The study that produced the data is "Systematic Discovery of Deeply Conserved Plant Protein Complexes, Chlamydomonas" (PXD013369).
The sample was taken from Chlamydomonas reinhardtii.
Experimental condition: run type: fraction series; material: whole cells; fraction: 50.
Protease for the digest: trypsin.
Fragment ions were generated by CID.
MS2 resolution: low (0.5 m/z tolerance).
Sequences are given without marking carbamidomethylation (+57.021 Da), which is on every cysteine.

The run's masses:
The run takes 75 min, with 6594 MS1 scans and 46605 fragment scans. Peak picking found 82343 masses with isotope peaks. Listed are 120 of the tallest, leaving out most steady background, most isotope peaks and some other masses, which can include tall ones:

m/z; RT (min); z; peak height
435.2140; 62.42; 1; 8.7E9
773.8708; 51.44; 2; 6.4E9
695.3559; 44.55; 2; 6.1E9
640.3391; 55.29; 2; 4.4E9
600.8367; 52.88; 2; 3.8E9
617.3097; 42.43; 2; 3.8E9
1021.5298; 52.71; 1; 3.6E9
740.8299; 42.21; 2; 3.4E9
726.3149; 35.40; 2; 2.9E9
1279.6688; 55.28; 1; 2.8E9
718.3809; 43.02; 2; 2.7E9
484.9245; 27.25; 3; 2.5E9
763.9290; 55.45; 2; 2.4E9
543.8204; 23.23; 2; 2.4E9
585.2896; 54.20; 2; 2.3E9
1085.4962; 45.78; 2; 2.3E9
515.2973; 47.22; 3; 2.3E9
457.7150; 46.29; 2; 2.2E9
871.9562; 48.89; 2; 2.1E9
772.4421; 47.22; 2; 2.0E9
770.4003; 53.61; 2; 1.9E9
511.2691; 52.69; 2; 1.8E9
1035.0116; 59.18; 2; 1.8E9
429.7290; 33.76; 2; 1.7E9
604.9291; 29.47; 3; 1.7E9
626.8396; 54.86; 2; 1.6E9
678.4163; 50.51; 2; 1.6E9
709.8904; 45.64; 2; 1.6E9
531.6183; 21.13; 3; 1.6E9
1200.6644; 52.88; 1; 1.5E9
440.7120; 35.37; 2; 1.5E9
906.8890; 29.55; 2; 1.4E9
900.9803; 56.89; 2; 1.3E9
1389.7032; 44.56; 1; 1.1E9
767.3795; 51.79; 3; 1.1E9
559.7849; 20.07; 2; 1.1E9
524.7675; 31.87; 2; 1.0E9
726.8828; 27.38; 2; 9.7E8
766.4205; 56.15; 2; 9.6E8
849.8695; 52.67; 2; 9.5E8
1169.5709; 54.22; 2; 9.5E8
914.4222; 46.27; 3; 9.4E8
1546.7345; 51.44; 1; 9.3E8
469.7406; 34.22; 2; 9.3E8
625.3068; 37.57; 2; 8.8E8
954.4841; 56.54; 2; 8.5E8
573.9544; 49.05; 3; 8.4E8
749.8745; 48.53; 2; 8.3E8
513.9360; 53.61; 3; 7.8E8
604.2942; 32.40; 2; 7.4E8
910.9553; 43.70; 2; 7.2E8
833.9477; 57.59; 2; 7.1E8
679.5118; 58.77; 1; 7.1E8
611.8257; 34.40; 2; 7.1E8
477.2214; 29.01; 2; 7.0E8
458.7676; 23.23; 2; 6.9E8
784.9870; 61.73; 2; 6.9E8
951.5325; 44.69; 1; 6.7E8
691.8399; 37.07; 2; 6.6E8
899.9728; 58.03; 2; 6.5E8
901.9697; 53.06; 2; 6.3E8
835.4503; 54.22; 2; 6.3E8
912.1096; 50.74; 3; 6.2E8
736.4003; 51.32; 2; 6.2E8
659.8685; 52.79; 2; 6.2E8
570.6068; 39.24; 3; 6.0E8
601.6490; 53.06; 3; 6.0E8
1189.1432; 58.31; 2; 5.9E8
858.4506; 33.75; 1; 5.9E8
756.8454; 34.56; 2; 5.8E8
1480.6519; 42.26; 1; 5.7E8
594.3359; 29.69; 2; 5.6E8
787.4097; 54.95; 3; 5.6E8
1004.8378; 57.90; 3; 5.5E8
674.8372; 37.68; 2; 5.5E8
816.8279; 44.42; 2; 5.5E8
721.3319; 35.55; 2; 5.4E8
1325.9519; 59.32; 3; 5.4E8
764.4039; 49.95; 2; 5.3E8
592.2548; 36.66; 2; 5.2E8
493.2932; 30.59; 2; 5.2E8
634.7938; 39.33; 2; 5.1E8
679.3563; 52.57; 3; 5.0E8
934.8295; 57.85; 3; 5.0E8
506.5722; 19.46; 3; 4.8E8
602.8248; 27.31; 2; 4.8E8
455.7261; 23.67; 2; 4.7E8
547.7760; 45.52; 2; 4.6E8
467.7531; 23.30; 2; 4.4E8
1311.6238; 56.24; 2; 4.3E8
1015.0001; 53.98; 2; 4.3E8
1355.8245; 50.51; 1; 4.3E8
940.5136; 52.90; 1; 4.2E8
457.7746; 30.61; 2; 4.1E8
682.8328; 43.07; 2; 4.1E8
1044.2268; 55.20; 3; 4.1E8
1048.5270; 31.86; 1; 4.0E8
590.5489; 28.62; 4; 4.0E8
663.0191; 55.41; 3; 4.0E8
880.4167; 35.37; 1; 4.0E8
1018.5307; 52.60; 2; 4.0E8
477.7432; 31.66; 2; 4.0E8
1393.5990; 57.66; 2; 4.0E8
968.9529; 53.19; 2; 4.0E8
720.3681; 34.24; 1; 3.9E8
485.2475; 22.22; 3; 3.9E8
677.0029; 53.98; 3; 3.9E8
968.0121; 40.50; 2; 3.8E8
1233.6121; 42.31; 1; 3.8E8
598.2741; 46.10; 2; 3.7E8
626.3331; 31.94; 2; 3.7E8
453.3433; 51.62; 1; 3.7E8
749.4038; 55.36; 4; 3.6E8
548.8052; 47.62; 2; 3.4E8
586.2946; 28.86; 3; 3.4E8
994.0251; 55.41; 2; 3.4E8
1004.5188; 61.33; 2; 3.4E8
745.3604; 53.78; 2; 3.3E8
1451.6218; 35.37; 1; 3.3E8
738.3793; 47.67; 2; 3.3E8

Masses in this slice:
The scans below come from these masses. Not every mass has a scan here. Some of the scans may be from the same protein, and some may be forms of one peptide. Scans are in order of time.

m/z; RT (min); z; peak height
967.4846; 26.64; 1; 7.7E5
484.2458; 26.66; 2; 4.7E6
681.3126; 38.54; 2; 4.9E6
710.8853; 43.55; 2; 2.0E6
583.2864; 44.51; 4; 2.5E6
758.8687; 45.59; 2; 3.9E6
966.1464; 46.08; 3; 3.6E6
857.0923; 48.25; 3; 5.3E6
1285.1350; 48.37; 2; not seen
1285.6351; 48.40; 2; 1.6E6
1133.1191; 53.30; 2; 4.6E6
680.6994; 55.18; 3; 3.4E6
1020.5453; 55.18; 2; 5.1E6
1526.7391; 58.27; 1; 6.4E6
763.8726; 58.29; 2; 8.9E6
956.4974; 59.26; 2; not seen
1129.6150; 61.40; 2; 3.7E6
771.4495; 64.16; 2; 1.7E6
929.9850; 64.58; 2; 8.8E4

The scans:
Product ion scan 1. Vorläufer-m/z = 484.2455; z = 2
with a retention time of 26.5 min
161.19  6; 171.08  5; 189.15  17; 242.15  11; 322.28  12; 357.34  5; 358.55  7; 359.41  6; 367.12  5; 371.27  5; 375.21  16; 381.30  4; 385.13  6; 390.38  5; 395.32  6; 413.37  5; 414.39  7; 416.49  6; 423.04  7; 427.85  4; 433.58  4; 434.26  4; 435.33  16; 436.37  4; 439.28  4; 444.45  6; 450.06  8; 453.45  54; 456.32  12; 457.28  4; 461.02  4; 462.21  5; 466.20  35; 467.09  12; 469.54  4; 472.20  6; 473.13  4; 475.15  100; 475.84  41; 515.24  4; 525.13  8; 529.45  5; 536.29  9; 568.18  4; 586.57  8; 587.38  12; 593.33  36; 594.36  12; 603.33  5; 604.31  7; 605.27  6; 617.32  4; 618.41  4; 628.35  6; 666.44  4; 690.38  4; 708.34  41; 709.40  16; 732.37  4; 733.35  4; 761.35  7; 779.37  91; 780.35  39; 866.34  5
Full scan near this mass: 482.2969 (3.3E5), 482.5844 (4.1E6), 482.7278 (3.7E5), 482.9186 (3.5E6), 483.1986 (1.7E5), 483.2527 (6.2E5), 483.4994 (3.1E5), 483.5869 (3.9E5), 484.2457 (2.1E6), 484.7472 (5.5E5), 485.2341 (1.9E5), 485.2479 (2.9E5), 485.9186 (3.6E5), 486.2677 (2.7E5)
Matched peaks: 322.28 is y2, 435.33 is y3, 536.29 is y4, 593.33 is y5, 708.34 is y6, 779.37 is y7, 189.15 is b2, 375.21 is b4, 690.38 is y6-18, 761.35 is y7-18, 171.08 is b2-18, 242.15 is b3-18, 515.24 is b6-18, 628.35 is b7-18, 161.19 is a2, 475.15 is parent-18^2+, 436.37 is y3 isotope, 594.36 is y5 isotope, 709.40 is y6 isotope, 780.35 is y7 isotope
Match: TSADGTIFR (prob. 0.99)

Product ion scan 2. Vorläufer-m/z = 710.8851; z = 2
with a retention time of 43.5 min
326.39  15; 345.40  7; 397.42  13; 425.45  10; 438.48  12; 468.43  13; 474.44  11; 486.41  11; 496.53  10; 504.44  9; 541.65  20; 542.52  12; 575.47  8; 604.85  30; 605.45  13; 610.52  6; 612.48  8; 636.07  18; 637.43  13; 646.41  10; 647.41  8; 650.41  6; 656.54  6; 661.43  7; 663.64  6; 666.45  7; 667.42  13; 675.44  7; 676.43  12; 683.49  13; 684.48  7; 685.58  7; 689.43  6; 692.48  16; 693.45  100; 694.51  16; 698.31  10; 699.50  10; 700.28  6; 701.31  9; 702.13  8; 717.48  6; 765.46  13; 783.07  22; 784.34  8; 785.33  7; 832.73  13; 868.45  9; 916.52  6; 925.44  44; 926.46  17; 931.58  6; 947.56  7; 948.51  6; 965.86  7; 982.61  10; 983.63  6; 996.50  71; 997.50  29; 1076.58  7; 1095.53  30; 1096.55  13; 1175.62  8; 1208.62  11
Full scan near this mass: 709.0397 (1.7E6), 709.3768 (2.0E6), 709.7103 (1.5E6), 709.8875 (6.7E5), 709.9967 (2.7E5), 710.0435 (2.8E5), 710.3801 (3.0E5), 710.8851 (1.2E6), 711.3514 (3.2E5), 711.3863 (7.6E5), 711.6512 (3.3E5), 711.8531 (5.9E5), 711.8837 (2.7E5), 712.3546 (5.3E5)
Matched peaks: 345.40 is y3, 474.44 is y4, 637.43 is y5, 765.46 is y6, 925.44 is y7, 996.50 is y8, 1095.53 is y9, 1208.62 is y10, 604.85 is y10^2+, 661.43 is y11^2+, 326.39 is b3, 425.45 is b4, 496.53 is b5, 656.54 is b6, 784.34 is b7, 947.56 is b8, 1076.58 is b9, 1175.62 is b10, 397.42 is a4, 468.43 is a5, 926.46 is y7 isotope, 997.50 is y8 isotope, 1096.55 is y9 isotope
Match: VLLVACQYEVAR (prob. 0.99)

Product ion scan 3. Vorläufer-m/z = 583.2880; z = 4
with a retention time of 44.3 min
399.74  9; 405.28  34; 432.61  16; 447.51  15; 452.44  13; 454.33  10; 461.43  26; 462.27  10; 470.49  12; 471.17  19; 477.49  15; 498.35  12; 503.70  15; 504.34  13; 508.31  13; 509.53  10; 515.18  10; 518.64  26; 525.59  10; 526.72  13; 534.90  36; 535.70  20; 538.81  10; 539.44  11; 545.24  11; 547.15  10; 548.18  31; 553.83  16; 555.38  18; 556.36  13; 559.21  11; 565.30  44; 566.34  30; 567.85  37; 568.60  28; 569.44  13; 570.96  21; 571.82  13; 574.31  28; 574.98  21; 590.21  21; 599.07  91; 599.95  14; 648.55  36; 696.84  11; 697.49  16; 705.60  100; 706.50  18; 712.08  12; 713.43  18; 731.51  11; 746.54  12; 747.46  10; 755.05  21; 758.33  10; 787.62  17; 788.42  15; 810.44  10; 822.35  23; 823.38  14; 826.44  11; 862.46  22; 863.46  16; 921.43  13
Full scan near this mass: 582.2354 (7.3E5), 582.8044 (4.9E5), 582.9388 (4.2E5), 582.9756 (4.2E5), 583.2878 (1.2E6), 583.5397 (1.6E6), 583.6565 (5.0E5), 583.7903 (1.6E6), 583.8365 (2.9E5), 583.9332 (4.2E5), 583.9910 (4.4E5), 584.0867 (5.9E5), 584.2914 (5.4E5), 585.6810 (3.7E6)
Matched peaks: 534.90 is y10^2+, 599.07 is y11^2+, 705.60 is y13^2+, 755.05 is y14^2+, 574.31 is b4, 822.35 is b6, 921.43 is b7, 461.43 is b7^2+, 567.85 is b9^2+, 648.55 is y12^2+ or y17^3+, 823.38 is b6 isotope
Match: YHSWTFVNVQDTGSVSHLPR (prob. 0.90)

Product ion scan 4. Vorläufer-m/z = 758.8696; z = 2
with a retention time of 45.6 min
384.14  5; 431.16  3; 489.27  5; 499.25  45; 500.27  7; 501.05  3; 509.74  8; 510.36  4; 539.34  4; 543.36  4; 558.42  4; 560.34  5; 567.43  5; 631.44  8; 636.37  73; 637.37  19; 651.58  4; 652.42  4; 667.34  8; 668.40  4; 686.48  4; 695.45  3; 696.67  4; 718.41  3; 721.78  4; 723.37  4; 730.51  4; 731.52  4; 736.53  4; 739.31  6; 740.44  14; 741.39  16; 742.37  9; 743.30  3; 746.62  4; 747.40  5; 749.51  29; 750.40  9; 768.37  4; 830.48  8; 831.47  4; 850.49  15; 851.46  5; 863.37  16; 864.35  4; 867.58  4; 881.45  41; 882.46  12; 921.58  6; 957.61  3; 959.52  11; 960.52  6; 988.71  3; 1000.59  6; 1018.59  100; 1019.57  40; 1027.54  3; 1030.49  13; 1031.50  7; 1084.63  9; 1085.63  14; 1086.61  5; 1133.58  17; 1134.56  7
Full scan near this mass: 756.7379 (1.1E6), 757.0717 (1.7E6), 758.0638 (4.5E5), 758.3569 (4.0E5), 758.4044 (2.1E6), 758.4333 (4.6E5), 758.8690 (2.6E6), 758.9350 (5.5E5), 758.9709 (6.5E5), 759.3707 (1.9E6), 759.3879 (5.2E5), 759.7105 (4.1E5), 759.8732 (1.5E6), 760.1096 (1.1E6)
Matched peaks: 539.34 is y5, 636.37 is y6, 749.51 is y7, 850.49 is y8, 921.58 is y9, 1018.59 is y10, 1133.58 is y11, 384.14 is b3, 499.25 is b4, 667.34 is b6, 768.37 is b7, 881.45 is b8, 731.52 is y7-18, 1000.59 is y10-18, 863.37 is b8-18, 500.27 is b4 isotope, 637.37 is y6 isotope, 668.40 is b6 isotope, 750.40 is y7 isotope, 851.46 is y8 isotope, 864.35 is b8-18 isotope, 882.46 is b8 isotope, 1019.57 is y10 isotope, 1134.56 is y11 isotope
Match: YGYDPATIPSTGFK (prob. 0.99)

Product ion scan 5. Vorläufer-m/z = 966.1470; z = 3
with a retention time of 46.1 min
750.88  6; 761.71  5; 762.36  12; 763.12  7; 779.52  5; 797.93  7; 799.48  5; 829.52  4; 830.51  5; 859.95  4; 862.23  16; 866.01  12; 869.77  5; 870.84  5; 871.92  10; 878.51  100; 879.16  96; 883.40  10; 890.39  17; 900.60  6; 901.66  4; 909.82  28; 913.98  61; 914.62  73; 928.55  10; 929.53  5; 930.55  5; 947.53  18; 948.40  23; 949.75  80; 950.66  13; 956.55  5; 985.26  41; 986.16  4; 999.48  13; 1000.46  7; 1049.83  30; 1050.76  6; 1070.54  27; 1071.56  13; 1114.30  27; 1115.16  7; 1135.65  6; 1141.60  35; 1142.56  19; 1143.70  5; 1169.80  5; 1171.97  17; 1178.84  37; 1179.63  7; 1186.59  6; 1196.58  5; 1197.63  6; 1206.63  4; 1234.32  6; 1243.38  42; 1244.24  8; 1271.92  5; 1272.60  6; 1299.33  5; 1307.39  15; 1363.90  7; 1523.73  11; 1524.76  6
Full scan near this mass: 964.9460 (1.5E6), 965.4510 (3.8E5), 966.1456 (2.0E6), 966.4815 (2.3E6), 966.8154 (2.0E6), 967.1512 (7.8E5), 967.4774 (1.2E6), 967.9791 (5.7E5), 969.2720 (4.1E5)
Matched peaks: 750.88 is y13^2+, 878.51 is y16^2+, 913.98 is y17^2+, 949.75 is y18^2+, 985.26 is y19^2+, 1049.83 is y20^2+, 1114.30 is y21^2+, 1178.84 is y22^2+, 1243.38 is y23^2+, 1307.39 is y24^2+, 871.92 is y24^3+, 1363.90 is y25^2+, 909.82 is y25^3+, 799.48 is b7, 928.55 is b8, 999.48 is b9, 1070.54 is b10, 1141.60 is b11, 1523.73 is b16-17, 929.53 is b8 isotope, 1000.46 is b9 isotope, 1071.56 is b10 isotope, 1142.56 is b11 isotope, 1524.76 is b16-17 isotope
Match: AVLQEEEEAAAPSASGNLRPAVCVWNK (prob. 0.90)

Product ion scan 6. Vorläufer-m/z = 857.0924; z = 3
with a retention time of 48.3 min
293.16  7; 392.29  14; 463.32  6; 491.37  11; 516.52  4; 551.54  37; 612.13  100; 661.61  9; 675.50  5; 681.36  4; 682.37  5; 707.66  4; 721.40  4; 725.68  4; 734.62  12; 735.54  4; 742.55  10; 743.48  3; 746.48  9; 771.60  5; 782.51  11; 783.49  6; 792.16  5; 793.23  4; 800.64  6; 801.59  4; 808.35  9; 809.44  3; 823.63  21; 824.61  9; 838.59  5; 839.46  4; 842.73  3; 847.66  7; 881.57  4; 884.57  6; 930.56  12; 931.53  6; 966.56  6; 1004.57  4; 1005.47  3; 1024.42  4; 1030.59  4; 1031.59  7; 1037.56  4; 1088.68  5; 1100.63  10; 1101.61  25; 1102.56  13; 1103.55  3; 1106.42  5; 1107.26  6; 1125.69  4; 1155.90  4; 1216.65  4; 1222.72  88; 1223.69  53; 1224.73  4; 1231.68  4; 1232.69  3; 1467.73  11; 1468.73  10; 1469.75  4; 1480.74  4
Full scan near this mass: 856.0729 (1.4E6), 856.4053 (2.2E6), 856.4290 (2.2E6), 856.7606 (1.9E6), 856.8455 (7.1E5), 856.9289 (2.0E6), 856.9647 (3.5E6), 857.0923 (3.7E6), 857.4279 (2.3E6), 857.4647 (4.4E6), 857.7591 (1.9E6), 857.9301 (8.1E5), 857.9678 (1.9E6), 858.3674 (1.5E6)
Matched peaks: 721.40 is y6, 808.35 is y7, 1004.57 is y9, 1101.61 is y10, 551.54 is y10^2+, 1216.65 is y11, 1480.74 is y13, 771.60 is b7, 884.57 is b8, 1088.68 is b10, 1467.73 is b13, 734.62 is b13^2+, 809.44 is y7 isotope, 1102.56 is y10 isotope, 1468.73 is b13 isotope
Match: KGAQCIIIGFYTDPPVSAQTCNK selected as M+1 (prob. 0.90)

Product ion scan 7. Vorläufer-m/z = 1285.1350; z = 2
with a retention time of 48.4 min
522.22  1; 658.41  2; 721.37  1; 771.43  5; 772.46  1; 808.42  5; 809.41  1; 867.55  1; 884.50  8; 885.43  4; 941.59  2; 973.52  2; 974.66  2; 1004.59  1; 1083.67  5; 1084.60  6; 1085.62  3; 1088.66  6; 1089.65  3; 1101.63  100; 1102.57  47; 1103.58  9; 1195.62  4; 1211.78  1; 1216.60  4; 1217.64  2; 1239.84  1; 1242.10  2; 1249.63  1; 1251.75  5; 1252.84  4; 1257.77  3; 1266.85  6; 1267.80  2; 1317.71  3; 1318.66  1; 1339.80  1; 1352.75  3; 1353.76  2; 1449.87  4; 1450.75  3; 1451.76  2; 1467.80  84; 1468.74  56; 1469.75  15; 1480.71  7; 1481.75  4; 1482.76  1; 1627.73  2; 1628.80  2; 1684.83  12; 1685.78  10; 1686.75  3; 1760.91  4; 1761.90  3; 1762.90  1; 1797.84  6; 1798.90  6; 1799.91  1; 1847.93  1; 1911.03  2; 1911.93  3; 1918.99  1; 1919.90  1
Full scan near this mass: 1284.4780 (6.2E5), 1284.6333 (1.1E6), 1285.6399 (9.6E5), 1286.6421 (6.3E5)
Matched peaks: 721.37 is y6, 808.42 is y7, 1004.59 is y9, 1101.63 is y10, 1216.60 is y11, 1317.71 is y12, 1480.71 is y13, 1627.73 is y14, 1684.83 is y15, 1797.84 is y16, 1911.03 is y17, 658.41 is b6, 771.43 is b7, 884.50 is b8, 941.59 is b9, 1088.66 is b10, 1251.75 is b11, 1352.75 is b12, 1467.80 is b13, 1760.91 is b16, 1918.99 is b18, 1084.60 is y10-17, 867.55 is b8-17, 1449.87 is b13-18, 772.46 is b7 isotope, 809.41 is y7 isotope, 885.43 is b8 isotope, 1085.62 is y10-17 isotope, 1089.65 is b10 isotope, 1102.57 is y10 isotope, 1217.64 is y11 isotope, 1252.84 is b11 isotope, 1318.66 is y12 isotope, 1353.76 is b12 isotope, 1468.74 is b13 isotope, 1481.75 is y13 isotope, 1628.80 is y14 isotope, 1685.78 is y15 isotope, 1761.90 is b16 isotope, 1798.90 is y16 isotope, 1911.93 is y17 isotope, 1919.90 is b18 isotope
Match: KGAQCIIIGFYTDPPVSAQTCNK selected as M+1 (prob. 0.99)

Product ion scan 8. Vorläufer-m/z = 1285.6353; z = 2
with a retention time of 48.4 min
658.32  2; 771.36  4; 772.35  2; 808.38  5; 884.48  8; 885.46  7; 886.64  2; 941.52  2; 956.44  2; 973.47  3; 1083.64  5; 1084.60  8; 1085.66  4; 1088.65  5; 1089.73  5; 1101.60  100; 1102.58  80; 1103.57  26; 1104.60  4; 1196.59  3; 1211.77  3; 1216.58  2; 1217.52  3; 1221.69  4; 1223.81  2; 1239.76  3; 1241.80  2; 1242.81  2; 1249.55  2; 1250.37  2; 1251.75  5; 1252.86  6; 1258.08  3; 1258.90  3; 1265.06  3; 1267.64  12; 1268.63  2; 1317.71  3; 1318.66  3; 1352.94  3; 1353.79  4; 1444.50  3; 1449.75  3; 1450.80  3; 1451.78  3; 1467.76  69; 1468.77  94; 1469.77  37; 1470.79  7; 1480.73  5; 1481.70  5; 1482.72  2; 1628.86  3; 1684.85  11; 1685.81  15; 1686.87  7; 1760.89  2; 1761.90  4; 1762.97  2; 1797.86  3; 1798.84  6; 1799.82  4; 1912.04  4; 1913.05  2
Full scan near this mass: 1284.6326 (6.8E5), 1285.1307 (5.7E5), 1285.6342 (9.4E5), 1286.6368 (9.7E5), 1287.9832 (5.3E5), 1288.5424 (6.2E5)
Matched peaks: 808.38 is y7, 1101.60 is y10, 1216.58 is y11, 1317.71 is y12, 1480.73 is y13, 1684.85 is y15, 1797.86 is y16, 658.32 is b6, 771.36 is b7, 884.48 is b8, 941.52 is b9, 1088.65 is b10, 1251.75 is b11, 1467.76 is b13, 1760.89 is b16, 1084.60 is y10-17, 1449.75 is b13-18, 1450.80 is b13-17, 772.35 is b7 isotope, 1085.66 is y10-17 isotope, 1102.58 is y10 isotope, 1451.78 is b13-17 isotope, 1481.70 is y13 isotope
Match: KGAQCIIIGFYTDPPVSAQTCNK selected as M+2 (prob. 0.75); or KGAQCIIIGFYTDPPVSAQTCN(deam)K selected as M+1 (prob. 0.10)
The extra dalton could be deamidation or an isotope peak.

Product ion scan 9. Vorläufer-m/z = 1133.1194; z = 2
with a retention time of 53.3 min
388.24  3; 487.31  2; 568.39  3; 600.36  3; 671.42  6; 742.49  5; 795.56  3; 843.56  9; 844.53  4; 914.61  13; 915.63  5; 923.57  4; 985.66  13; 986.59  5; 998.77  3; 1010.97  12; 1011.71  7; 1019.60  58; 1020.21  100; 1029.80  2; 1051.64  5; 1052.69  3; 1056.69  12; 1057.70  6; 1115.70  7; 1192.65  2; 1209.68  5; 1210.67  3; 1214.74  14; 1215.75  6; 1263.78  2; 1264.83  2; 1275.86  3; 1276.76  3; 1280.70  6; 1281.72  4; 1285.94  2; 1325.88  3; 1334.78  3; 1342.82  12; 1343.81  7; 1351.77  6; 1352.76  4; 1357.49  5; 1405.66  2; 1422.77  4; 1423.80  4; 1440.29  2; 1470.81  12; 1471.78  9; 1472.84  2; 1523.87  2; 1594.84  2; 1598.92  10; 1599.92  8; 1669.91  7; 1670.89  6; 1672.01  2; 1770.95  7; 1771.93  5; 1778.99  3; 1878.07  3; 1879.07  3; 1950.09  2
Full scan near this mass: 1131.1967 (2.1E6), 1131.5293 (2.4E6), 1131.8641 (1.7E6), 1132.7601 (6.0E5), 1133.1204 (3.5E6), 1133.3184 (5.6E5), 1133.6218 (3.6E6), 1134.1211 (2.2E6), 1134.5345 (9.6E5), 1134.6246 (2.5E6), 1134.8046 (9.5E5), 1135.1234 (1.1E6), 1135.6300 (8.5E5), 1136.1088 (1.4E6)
Matched peaks: 388.24 is y4, 487.31 is y5, 600.36 is y6, 671.42 is y7, 742.49 is y8, 843.56 is y9, 914.61 is y10, 985.66 is y11, 1056.69 is y12, 1214.74 is y14, 1342.82 is y15, 1470.81 is y16, 1598.92 is y17, 1669.91 is y18, 1770.95 is y19, 1019.60 is y22^2+, 795.56 is b8, 923.57 is b9, 1051.64 is b10, 1209.68 is b12, 1280.70 is b13, 1351.77 is b14, 1422.77 is b15, 1523.87 is b16, 1594.84 is b17, 1778.99 is b19, 1878.07 is b20, 1192.65 is b12-17, 1263.78 is b13-17, 1334.78 is b14-17, 568.39 is a6, 844.53 is y9 isotope, 915.63 is y10 isotope, 986.59 is y11 isotope, 1052.69 is b10 isotope, 1057.70 is y12 isotope, 1210.67 is b12 isotope, 1215.75 is y14 isotope, 1264.83 is b13-17 isotope, 1281.72 is b13 isotope, 1343.81 is y15 isotope, 1352.76 is b14 isotope, 1423.80 is b15 isotope, 1471.78 is y16 isotope, 1599.92 is y17 isotope, 1670.89 is y18 isotope, 1771.93 is y19 isotope, 1879.07 is b20 isotope
Match: LNPGLTAQQQSAAAATAALVAAAR (prob. 0.99)

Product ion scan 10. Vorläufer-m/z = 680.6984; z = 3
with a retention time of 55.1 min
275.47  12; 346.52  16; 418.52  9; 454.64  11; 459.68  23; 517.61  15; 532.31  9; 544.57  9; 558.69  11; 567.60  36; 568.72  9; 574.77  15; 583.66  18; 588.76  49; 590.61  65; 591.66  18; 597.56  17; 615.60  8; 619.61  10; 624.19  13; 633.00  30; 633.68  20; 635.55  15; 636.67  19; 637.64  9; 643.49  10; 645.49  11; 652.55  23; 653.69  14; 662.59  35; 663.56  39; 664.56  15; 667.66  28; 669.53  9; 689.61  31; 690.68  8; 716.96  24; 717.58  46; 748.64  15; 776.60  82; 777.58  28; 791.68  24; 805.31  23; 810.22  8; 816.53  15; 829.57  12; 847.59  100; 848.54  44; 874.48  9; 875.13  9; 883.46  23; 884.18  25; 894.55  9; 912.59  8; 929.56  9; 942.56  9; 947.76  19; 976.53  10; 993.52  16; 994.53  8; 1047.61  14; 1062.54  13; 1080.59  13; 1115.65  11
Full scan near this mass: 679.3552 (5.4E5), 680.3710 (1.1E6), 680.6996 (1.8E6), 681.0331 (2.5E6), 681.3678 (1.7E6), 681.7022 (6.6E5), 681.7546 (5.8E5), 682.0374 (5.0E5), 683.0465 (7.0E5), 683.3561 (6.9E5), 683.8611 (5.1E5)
Matched peaks: 275.47 is y3, 346.52 is y4, 590.61 is y6, 689.61 is y7, 776.60 is y8, 847.59 is y9, 1047.61 is y11, 517.61 is b5, 894.55 is b8, 993.52 is b9, 1080.59 is b10, 597.56 is b11^2+, 633.00 is b12^2+, 791.68 is b15^2+, 588.76 is b11-18^2+, 624.19 is b12-18^2+, 883.46 is y18^2+ or b17^2+, 947.76 is b19^2+ or y19-18^2+, 591.66 is y6 isotope, 690.68 is y7 isotope, 777.58 is y8 isotope, 848.54 is y9 isotope, 994.53 is b9 isotope
Match: KFVAAFDDVSIASVMLAGAK (prob. 0.99)

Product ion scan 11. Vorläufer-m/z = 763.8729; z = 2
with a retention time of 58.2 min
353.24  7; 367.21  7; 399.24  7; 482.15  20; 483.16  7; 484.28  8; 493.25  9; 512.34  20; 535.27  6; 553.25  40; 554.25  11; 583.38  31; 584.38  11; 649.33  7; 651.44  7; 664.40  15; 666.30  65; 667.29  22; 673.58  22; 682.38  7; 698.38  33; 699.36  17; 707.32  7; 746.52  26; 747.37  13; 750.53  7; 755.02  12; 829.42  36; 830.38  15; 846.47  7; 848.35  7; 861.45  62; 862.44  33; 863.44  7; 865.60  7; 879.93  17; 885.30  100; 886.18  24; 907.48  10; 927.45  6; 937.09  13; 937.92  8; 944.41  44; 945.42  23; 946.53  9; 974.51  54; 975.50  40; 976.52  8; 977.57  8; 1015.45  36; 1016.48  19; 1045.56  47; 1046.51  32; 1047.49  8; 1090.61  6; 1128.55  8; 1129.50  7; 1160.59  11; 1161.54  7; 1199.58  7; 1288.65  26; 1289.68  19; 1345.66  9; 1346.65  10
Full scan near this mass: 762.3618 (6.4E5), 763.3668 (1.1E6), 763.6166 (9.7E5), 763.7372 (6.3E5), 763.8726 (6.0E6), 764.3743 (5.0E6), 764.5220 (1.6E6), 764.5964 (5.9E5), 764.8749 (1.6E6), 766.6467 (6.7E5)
Matched peaks: 367.21 is y3, 482.15 is y4, 553.25 is y5, 666.30 is y6, 829.42 is y7, 944.41 is y8, 1015.45 is y9, 1128.55 is y10, 1199.58 is y11, 399.24 is b4, 512.34 is b5, 583.38 is b6, 698.38 is b7, 861.45 is b8, 974.51 is b9, 1045.56 is b10, 1160.59 is b11, 1288.65 is b12, 1345.66 is b13, 535.27 is y5-18, 649.33 is y6-17, 927.45 is y8-17, 484.28 is a5, 755.02 is parent-18^2+, 483.16 is y4 isotope, 554.25 is y5 isotope, 584.38 is b6 isotope, 667.29 is y6 isotope, 699.36 is b7 isotope, 830.38 is y7 isotope, 862.44 is b8 isotope, 945.42 is y8 isotope, 975.50 is b9 isotope, 1016.48 is y9 isotope, 1046.51 is b10 isotope, 1129.50 is y10 isotope, 1161.54 is b11 isotope, 1289.68 is b12 isotope
Match: VVEALADYLADQGY (prob. 0.99)

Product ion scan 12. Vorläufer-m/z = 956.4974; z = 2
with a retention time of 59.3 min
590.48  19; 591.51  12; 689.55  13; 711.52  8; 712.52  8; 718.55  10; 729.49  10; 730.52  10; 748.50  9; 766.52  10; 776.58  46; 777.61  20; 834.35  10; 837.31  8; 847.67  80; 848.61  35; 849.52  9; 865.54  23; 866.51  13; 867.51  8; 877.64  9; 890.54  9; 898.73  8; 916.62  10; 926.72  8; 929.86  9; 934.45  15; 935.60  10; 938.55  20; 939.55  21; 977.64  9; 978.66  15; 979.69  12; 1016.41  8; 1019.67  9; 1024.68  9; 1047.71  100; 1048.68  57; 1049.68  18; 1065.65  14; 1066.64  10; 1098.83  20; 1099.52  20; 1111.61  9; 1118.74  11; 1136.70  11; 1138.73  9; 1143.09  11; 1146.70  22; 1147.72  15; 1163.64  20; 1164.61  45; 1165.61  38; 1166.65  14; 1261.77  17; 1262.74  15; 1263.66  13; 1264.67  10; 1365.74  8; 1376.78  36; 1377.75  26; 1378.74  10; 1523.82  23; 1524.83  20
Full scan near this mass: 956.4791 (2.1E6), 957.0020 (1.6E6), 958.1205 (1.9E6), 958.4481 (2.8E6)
Against scan 10, this peptide measures about 128.09 Da lighter. The peaks in common include scan 10's y6, y7, y8, y9 and y11. Shifted by that mass: that scan's b8 to 766.52 (b7 here), b9 to 865.54 (b8 here).
Matched peaks: 590.48 is y6, 689.55 is y7, 776.58 is y8, 847.67 is y9, 1047.71 is y11, 1146.70 is y12, 1261.77 is y13, 1376.78 is y14, 1523.82 is y15, 766.52 is b7, 865.54 is b8, 1065.65 is b10, 1136.70 is b11, 748.50 is b7-18, 934.45 is b9-18, 1118.74 is b11-18, 777.61 is y8 isotope, 848.61 is y9 isotope, 866.51 is b8 isotope, 935.60 is b9-18 isotope, 1048.68 is y11 isotope, 1066.64 is b10 isotope, 1147.72 is y12 isotope, 1262.74 is y13 isotope, 1377.75 is y14 isotope, 1524.83 is y15 isotope
Match: FVAAFDDVSIASVMLAGAK (prob. 0.99)

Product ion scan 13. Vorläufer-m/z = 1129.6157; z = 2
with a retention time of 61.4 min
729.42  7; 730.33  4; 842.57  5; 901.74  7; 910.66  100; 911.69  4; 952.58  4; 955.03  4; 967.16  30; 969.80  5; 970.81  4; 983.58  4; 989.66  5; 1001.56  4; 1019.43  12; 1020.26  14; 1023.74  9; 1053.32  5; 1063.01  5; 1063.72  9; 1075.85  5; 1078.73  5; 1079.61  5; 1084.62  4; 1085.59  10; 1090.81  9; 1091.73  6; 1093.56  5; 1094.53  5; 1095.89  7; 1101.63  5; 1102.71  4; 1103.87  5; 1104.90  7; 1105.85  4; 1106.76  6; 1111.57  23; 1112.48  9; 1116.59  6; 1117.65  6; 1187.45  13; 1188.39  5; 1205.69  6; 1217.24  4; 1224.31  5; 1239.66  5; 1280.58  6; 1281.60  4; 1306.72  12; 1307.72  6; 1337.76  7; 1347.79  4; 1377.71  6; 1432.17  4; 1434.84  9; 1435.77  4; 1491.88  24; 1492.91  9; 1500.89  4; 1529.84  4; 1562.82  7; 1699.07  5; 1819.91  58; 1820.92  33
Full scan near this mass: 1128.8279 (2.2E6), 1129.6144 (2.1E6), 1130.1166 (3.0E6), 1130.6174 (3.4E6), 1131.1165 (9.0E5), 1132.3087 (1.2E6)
Matched peaks: 729.42 is y7, 842.57 is y8, 989.66 is y9, 1090.81 is y10, 1205.69 is y11, 1306.72 is y12, 1377.71 is y13, 1434.84 is y14, 1491.88 is y15, 1562.82 is y16, 1819.91 is y18, 910.66 is y18^2+, 967.16 is y19^2+, 1023.74 is y20^2+, 952.58 is b10, 1529.84 is b15, 730.33 is y7 isotope, 1091.73 is y10 isotope, 1307.72 is y12 isotope, 1435.77 is y14 isotope, 1492.91 is y15 isotope, 1820.92 is y18 isotope
Match: LVLLPCAGGATDTFIAEAILGR (prob. 0.99)

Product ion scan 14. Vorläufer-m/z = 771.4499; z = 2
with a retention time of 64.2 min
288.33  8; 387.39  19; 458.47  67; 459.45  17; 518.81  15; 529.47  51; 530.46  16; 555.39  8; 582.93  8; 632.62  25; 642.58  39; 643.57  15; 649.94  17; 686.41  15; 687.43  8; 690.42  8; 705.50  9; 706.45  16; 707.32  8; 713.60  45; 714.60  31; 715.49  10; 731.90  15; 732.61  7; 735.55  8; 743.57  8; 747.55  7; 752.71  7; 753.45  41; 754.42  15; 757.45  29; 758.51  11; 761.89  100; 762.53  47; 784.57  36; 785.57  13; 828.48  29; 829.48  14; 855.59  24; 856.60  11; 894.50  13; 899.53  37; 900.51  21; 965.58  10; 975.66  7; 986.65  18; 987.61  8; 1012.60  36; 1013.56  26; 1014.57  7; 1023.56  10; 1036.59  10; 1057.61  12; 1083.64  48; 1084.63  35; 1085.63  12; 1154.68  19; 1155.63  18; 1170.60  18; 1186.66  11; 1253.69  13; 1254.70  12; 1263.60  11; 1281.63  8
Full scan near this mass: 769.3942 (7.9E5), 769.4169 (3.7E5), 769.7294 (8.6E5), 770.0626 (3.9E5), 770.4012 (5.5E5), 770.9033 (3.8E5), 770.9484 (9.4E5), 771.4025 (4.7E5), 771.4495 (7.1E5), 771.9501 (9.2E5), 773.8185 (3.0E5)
Matched peaks: 288.33 is y2, 387.39 is y3, 458.47 is y4, 529.47 is y5, 642.58 is y6, 713.60 is y7, 784.57 is y8, 855.59 is y9, 986.65 is y10, 1057.61 is y11, 1186.66 is y12, 735.55 is y15^2+, 555.39 is b6, 686.41 is b7, 757.45 is b8, 828.48 is b9, 899.53 is b10, 1012.60 is b11, 1083.64 is b12, 1154.68 is b13, 1253.69 is b14, 761.89 is parent-18^2+, 459.45 is y4 isotope, 530.46 is y5 isotope, 687.43 is b7 isotope, 758.51 is b8 isotope, 785.57 is y8 isotope, 829.48 is b9 isotope, 856.60 is y9 isotope, 900.51 is b10 isotope, 987.61 is y10 isotope, 1013.56 is b11 isotope, 1084.63 is b12 isotope, 1254.70 is b14 isotope
Match: AALVEAMAAALAAVLR selected as M+1 (prob. 0.99)

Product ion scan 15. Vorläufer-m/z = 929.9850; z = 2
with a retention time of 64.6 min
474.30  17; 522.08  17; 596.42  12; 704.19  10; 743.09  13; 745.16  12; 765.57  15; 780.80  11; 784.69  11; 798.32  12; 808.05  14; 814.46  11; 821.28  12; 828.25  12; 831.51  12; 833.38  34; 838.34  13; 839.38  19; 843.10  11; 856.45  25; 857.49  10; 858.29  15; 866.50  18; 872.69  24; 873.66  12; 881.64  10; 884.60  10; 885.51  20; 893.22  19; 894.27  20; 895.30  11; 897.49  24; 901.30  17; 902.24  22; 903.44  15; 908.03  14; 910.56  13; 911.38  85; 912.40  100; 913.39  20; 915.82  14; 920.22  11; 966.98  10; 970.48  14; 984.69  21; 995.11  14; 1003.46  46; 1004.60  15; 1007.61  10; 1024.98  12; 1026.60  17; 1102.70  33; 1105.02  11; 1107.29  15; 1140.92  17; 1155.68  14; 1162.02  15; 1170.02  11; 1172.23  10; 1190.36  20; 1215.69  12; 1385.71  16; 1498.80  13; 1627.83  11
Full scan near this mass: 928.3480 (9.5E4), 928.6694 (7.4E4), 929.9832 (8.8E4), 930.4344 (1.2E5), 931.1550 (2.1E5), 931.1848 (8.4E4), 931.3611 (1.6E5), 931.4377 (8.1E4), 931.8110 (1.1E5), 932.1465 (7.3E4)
Matched peaks: 474.30 is y4, 833.38 is y7, 1003.46 is y9, 1102.70 is y10, 1215.69 is y11, 872.69 is y16^2+, 856.45 is b8, 1026.60 is b10, 1155.68 is b11, 1385.71 is b13, 1498.80 is b14, 1627.83 is b15, 839.38 is b8-17, 910.56 is b9-17, 857.49 is b8 isotope, 1004.60 is y9 isotope
Match: DQSAELLVAVEMVLEGR (prob. 0.99)

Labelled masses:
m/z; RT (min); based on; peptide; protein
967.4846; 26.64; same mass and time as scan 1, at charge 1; TSADGTIFR; Profilin (Q94KS3)
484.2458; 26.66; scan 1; TSADGTIFR; Profilin (Q94KS3)
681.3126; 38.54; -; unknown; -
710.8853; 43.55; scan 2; VLLVACQYEVAR; Uncharacterized protein (A0A2K3E7B0)
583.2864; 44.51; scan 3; YHSWTFVNVQDTGSVSHLPR; Uncharacterized protein (A8J135)
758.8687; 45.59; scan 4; YGYDPATIPSTGFK; Uncharacterized protein (A8J135)
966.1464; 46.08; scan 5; AVLQEEEEAAAPSASGNLRPAVCVWNK; Uncharacterized protein (A0A2K3E7B0)
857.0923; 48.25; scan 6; KGAQCIIIGFYTDPPVSAQTCNK selected as M+1; Profilin (Q94KS3)
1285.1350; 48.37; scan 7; KGAQCIIIGFYTDPPVSAQTCNK selected as M+1; Profilin (Q94KS3)
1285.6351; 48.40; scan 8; KGAQCIIIGFYTDPPVSAQTCNK selected as M+2 (uncertain); Profilin (Q94KS3)
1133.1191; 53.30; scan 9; LNPGLTAQQQSAAAATAALVAAAR; Uncharacterized protein (A8J135)
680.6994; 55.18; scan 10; KFVAAFDDVSIASVMLAGAK; Profilin (Q94KS3)
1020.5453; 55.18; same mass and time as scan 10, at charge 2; KFVAAFDDVSIASVMLAGAK; Profilin (Q94KS3)
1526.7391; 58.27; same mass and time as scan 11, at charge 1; VVEALADYLADQGY; Profilin (Q94KS3)
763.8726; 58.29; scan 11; VVEALADYLADQGY; Profilin (Q94KS3)
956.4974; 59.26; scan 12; FVAAFDDVSIASVMLAGAK; Profilin (Q94KS3)
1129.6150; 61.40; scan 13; LVLLPCAGGATDTFIAEAILGR; Uncharacterized protein (A8J135)
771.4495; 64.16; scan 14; AALVEAMAAALAAVLR selected as M+1; Uncharacterized protein (A0A2K3E7B0)
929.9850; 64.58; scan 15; DQSAELLVAVEMVLEGR; Uncharacterized protein (A0A2K3E7B0)

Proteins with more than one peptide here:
- Scans 1, 6, 7, 8, 10, 11 and 12: 5 peptides of Profilin (CHLRE_10g427250v5, Q94KS3). These scans cover residues 52-71, 75-83 and 95-131 of its 131 residues.
- Scans 2, 5, 14 and 15: 4 peptides of Uncharacterized protein (CHLRE_01g037650v5, A0A2K3E7B0). These scans cover residues 15-41, 118-129 and 215-247 of its 282 residues.
- Scans 3, 4, 9 and 13: 4 peptides of Uncharacterized protein (CHLRE_09g387949v5, A8J135). These scans cover residues 92-115, 136-157, 243-256 and 304-323 of its 439 residues.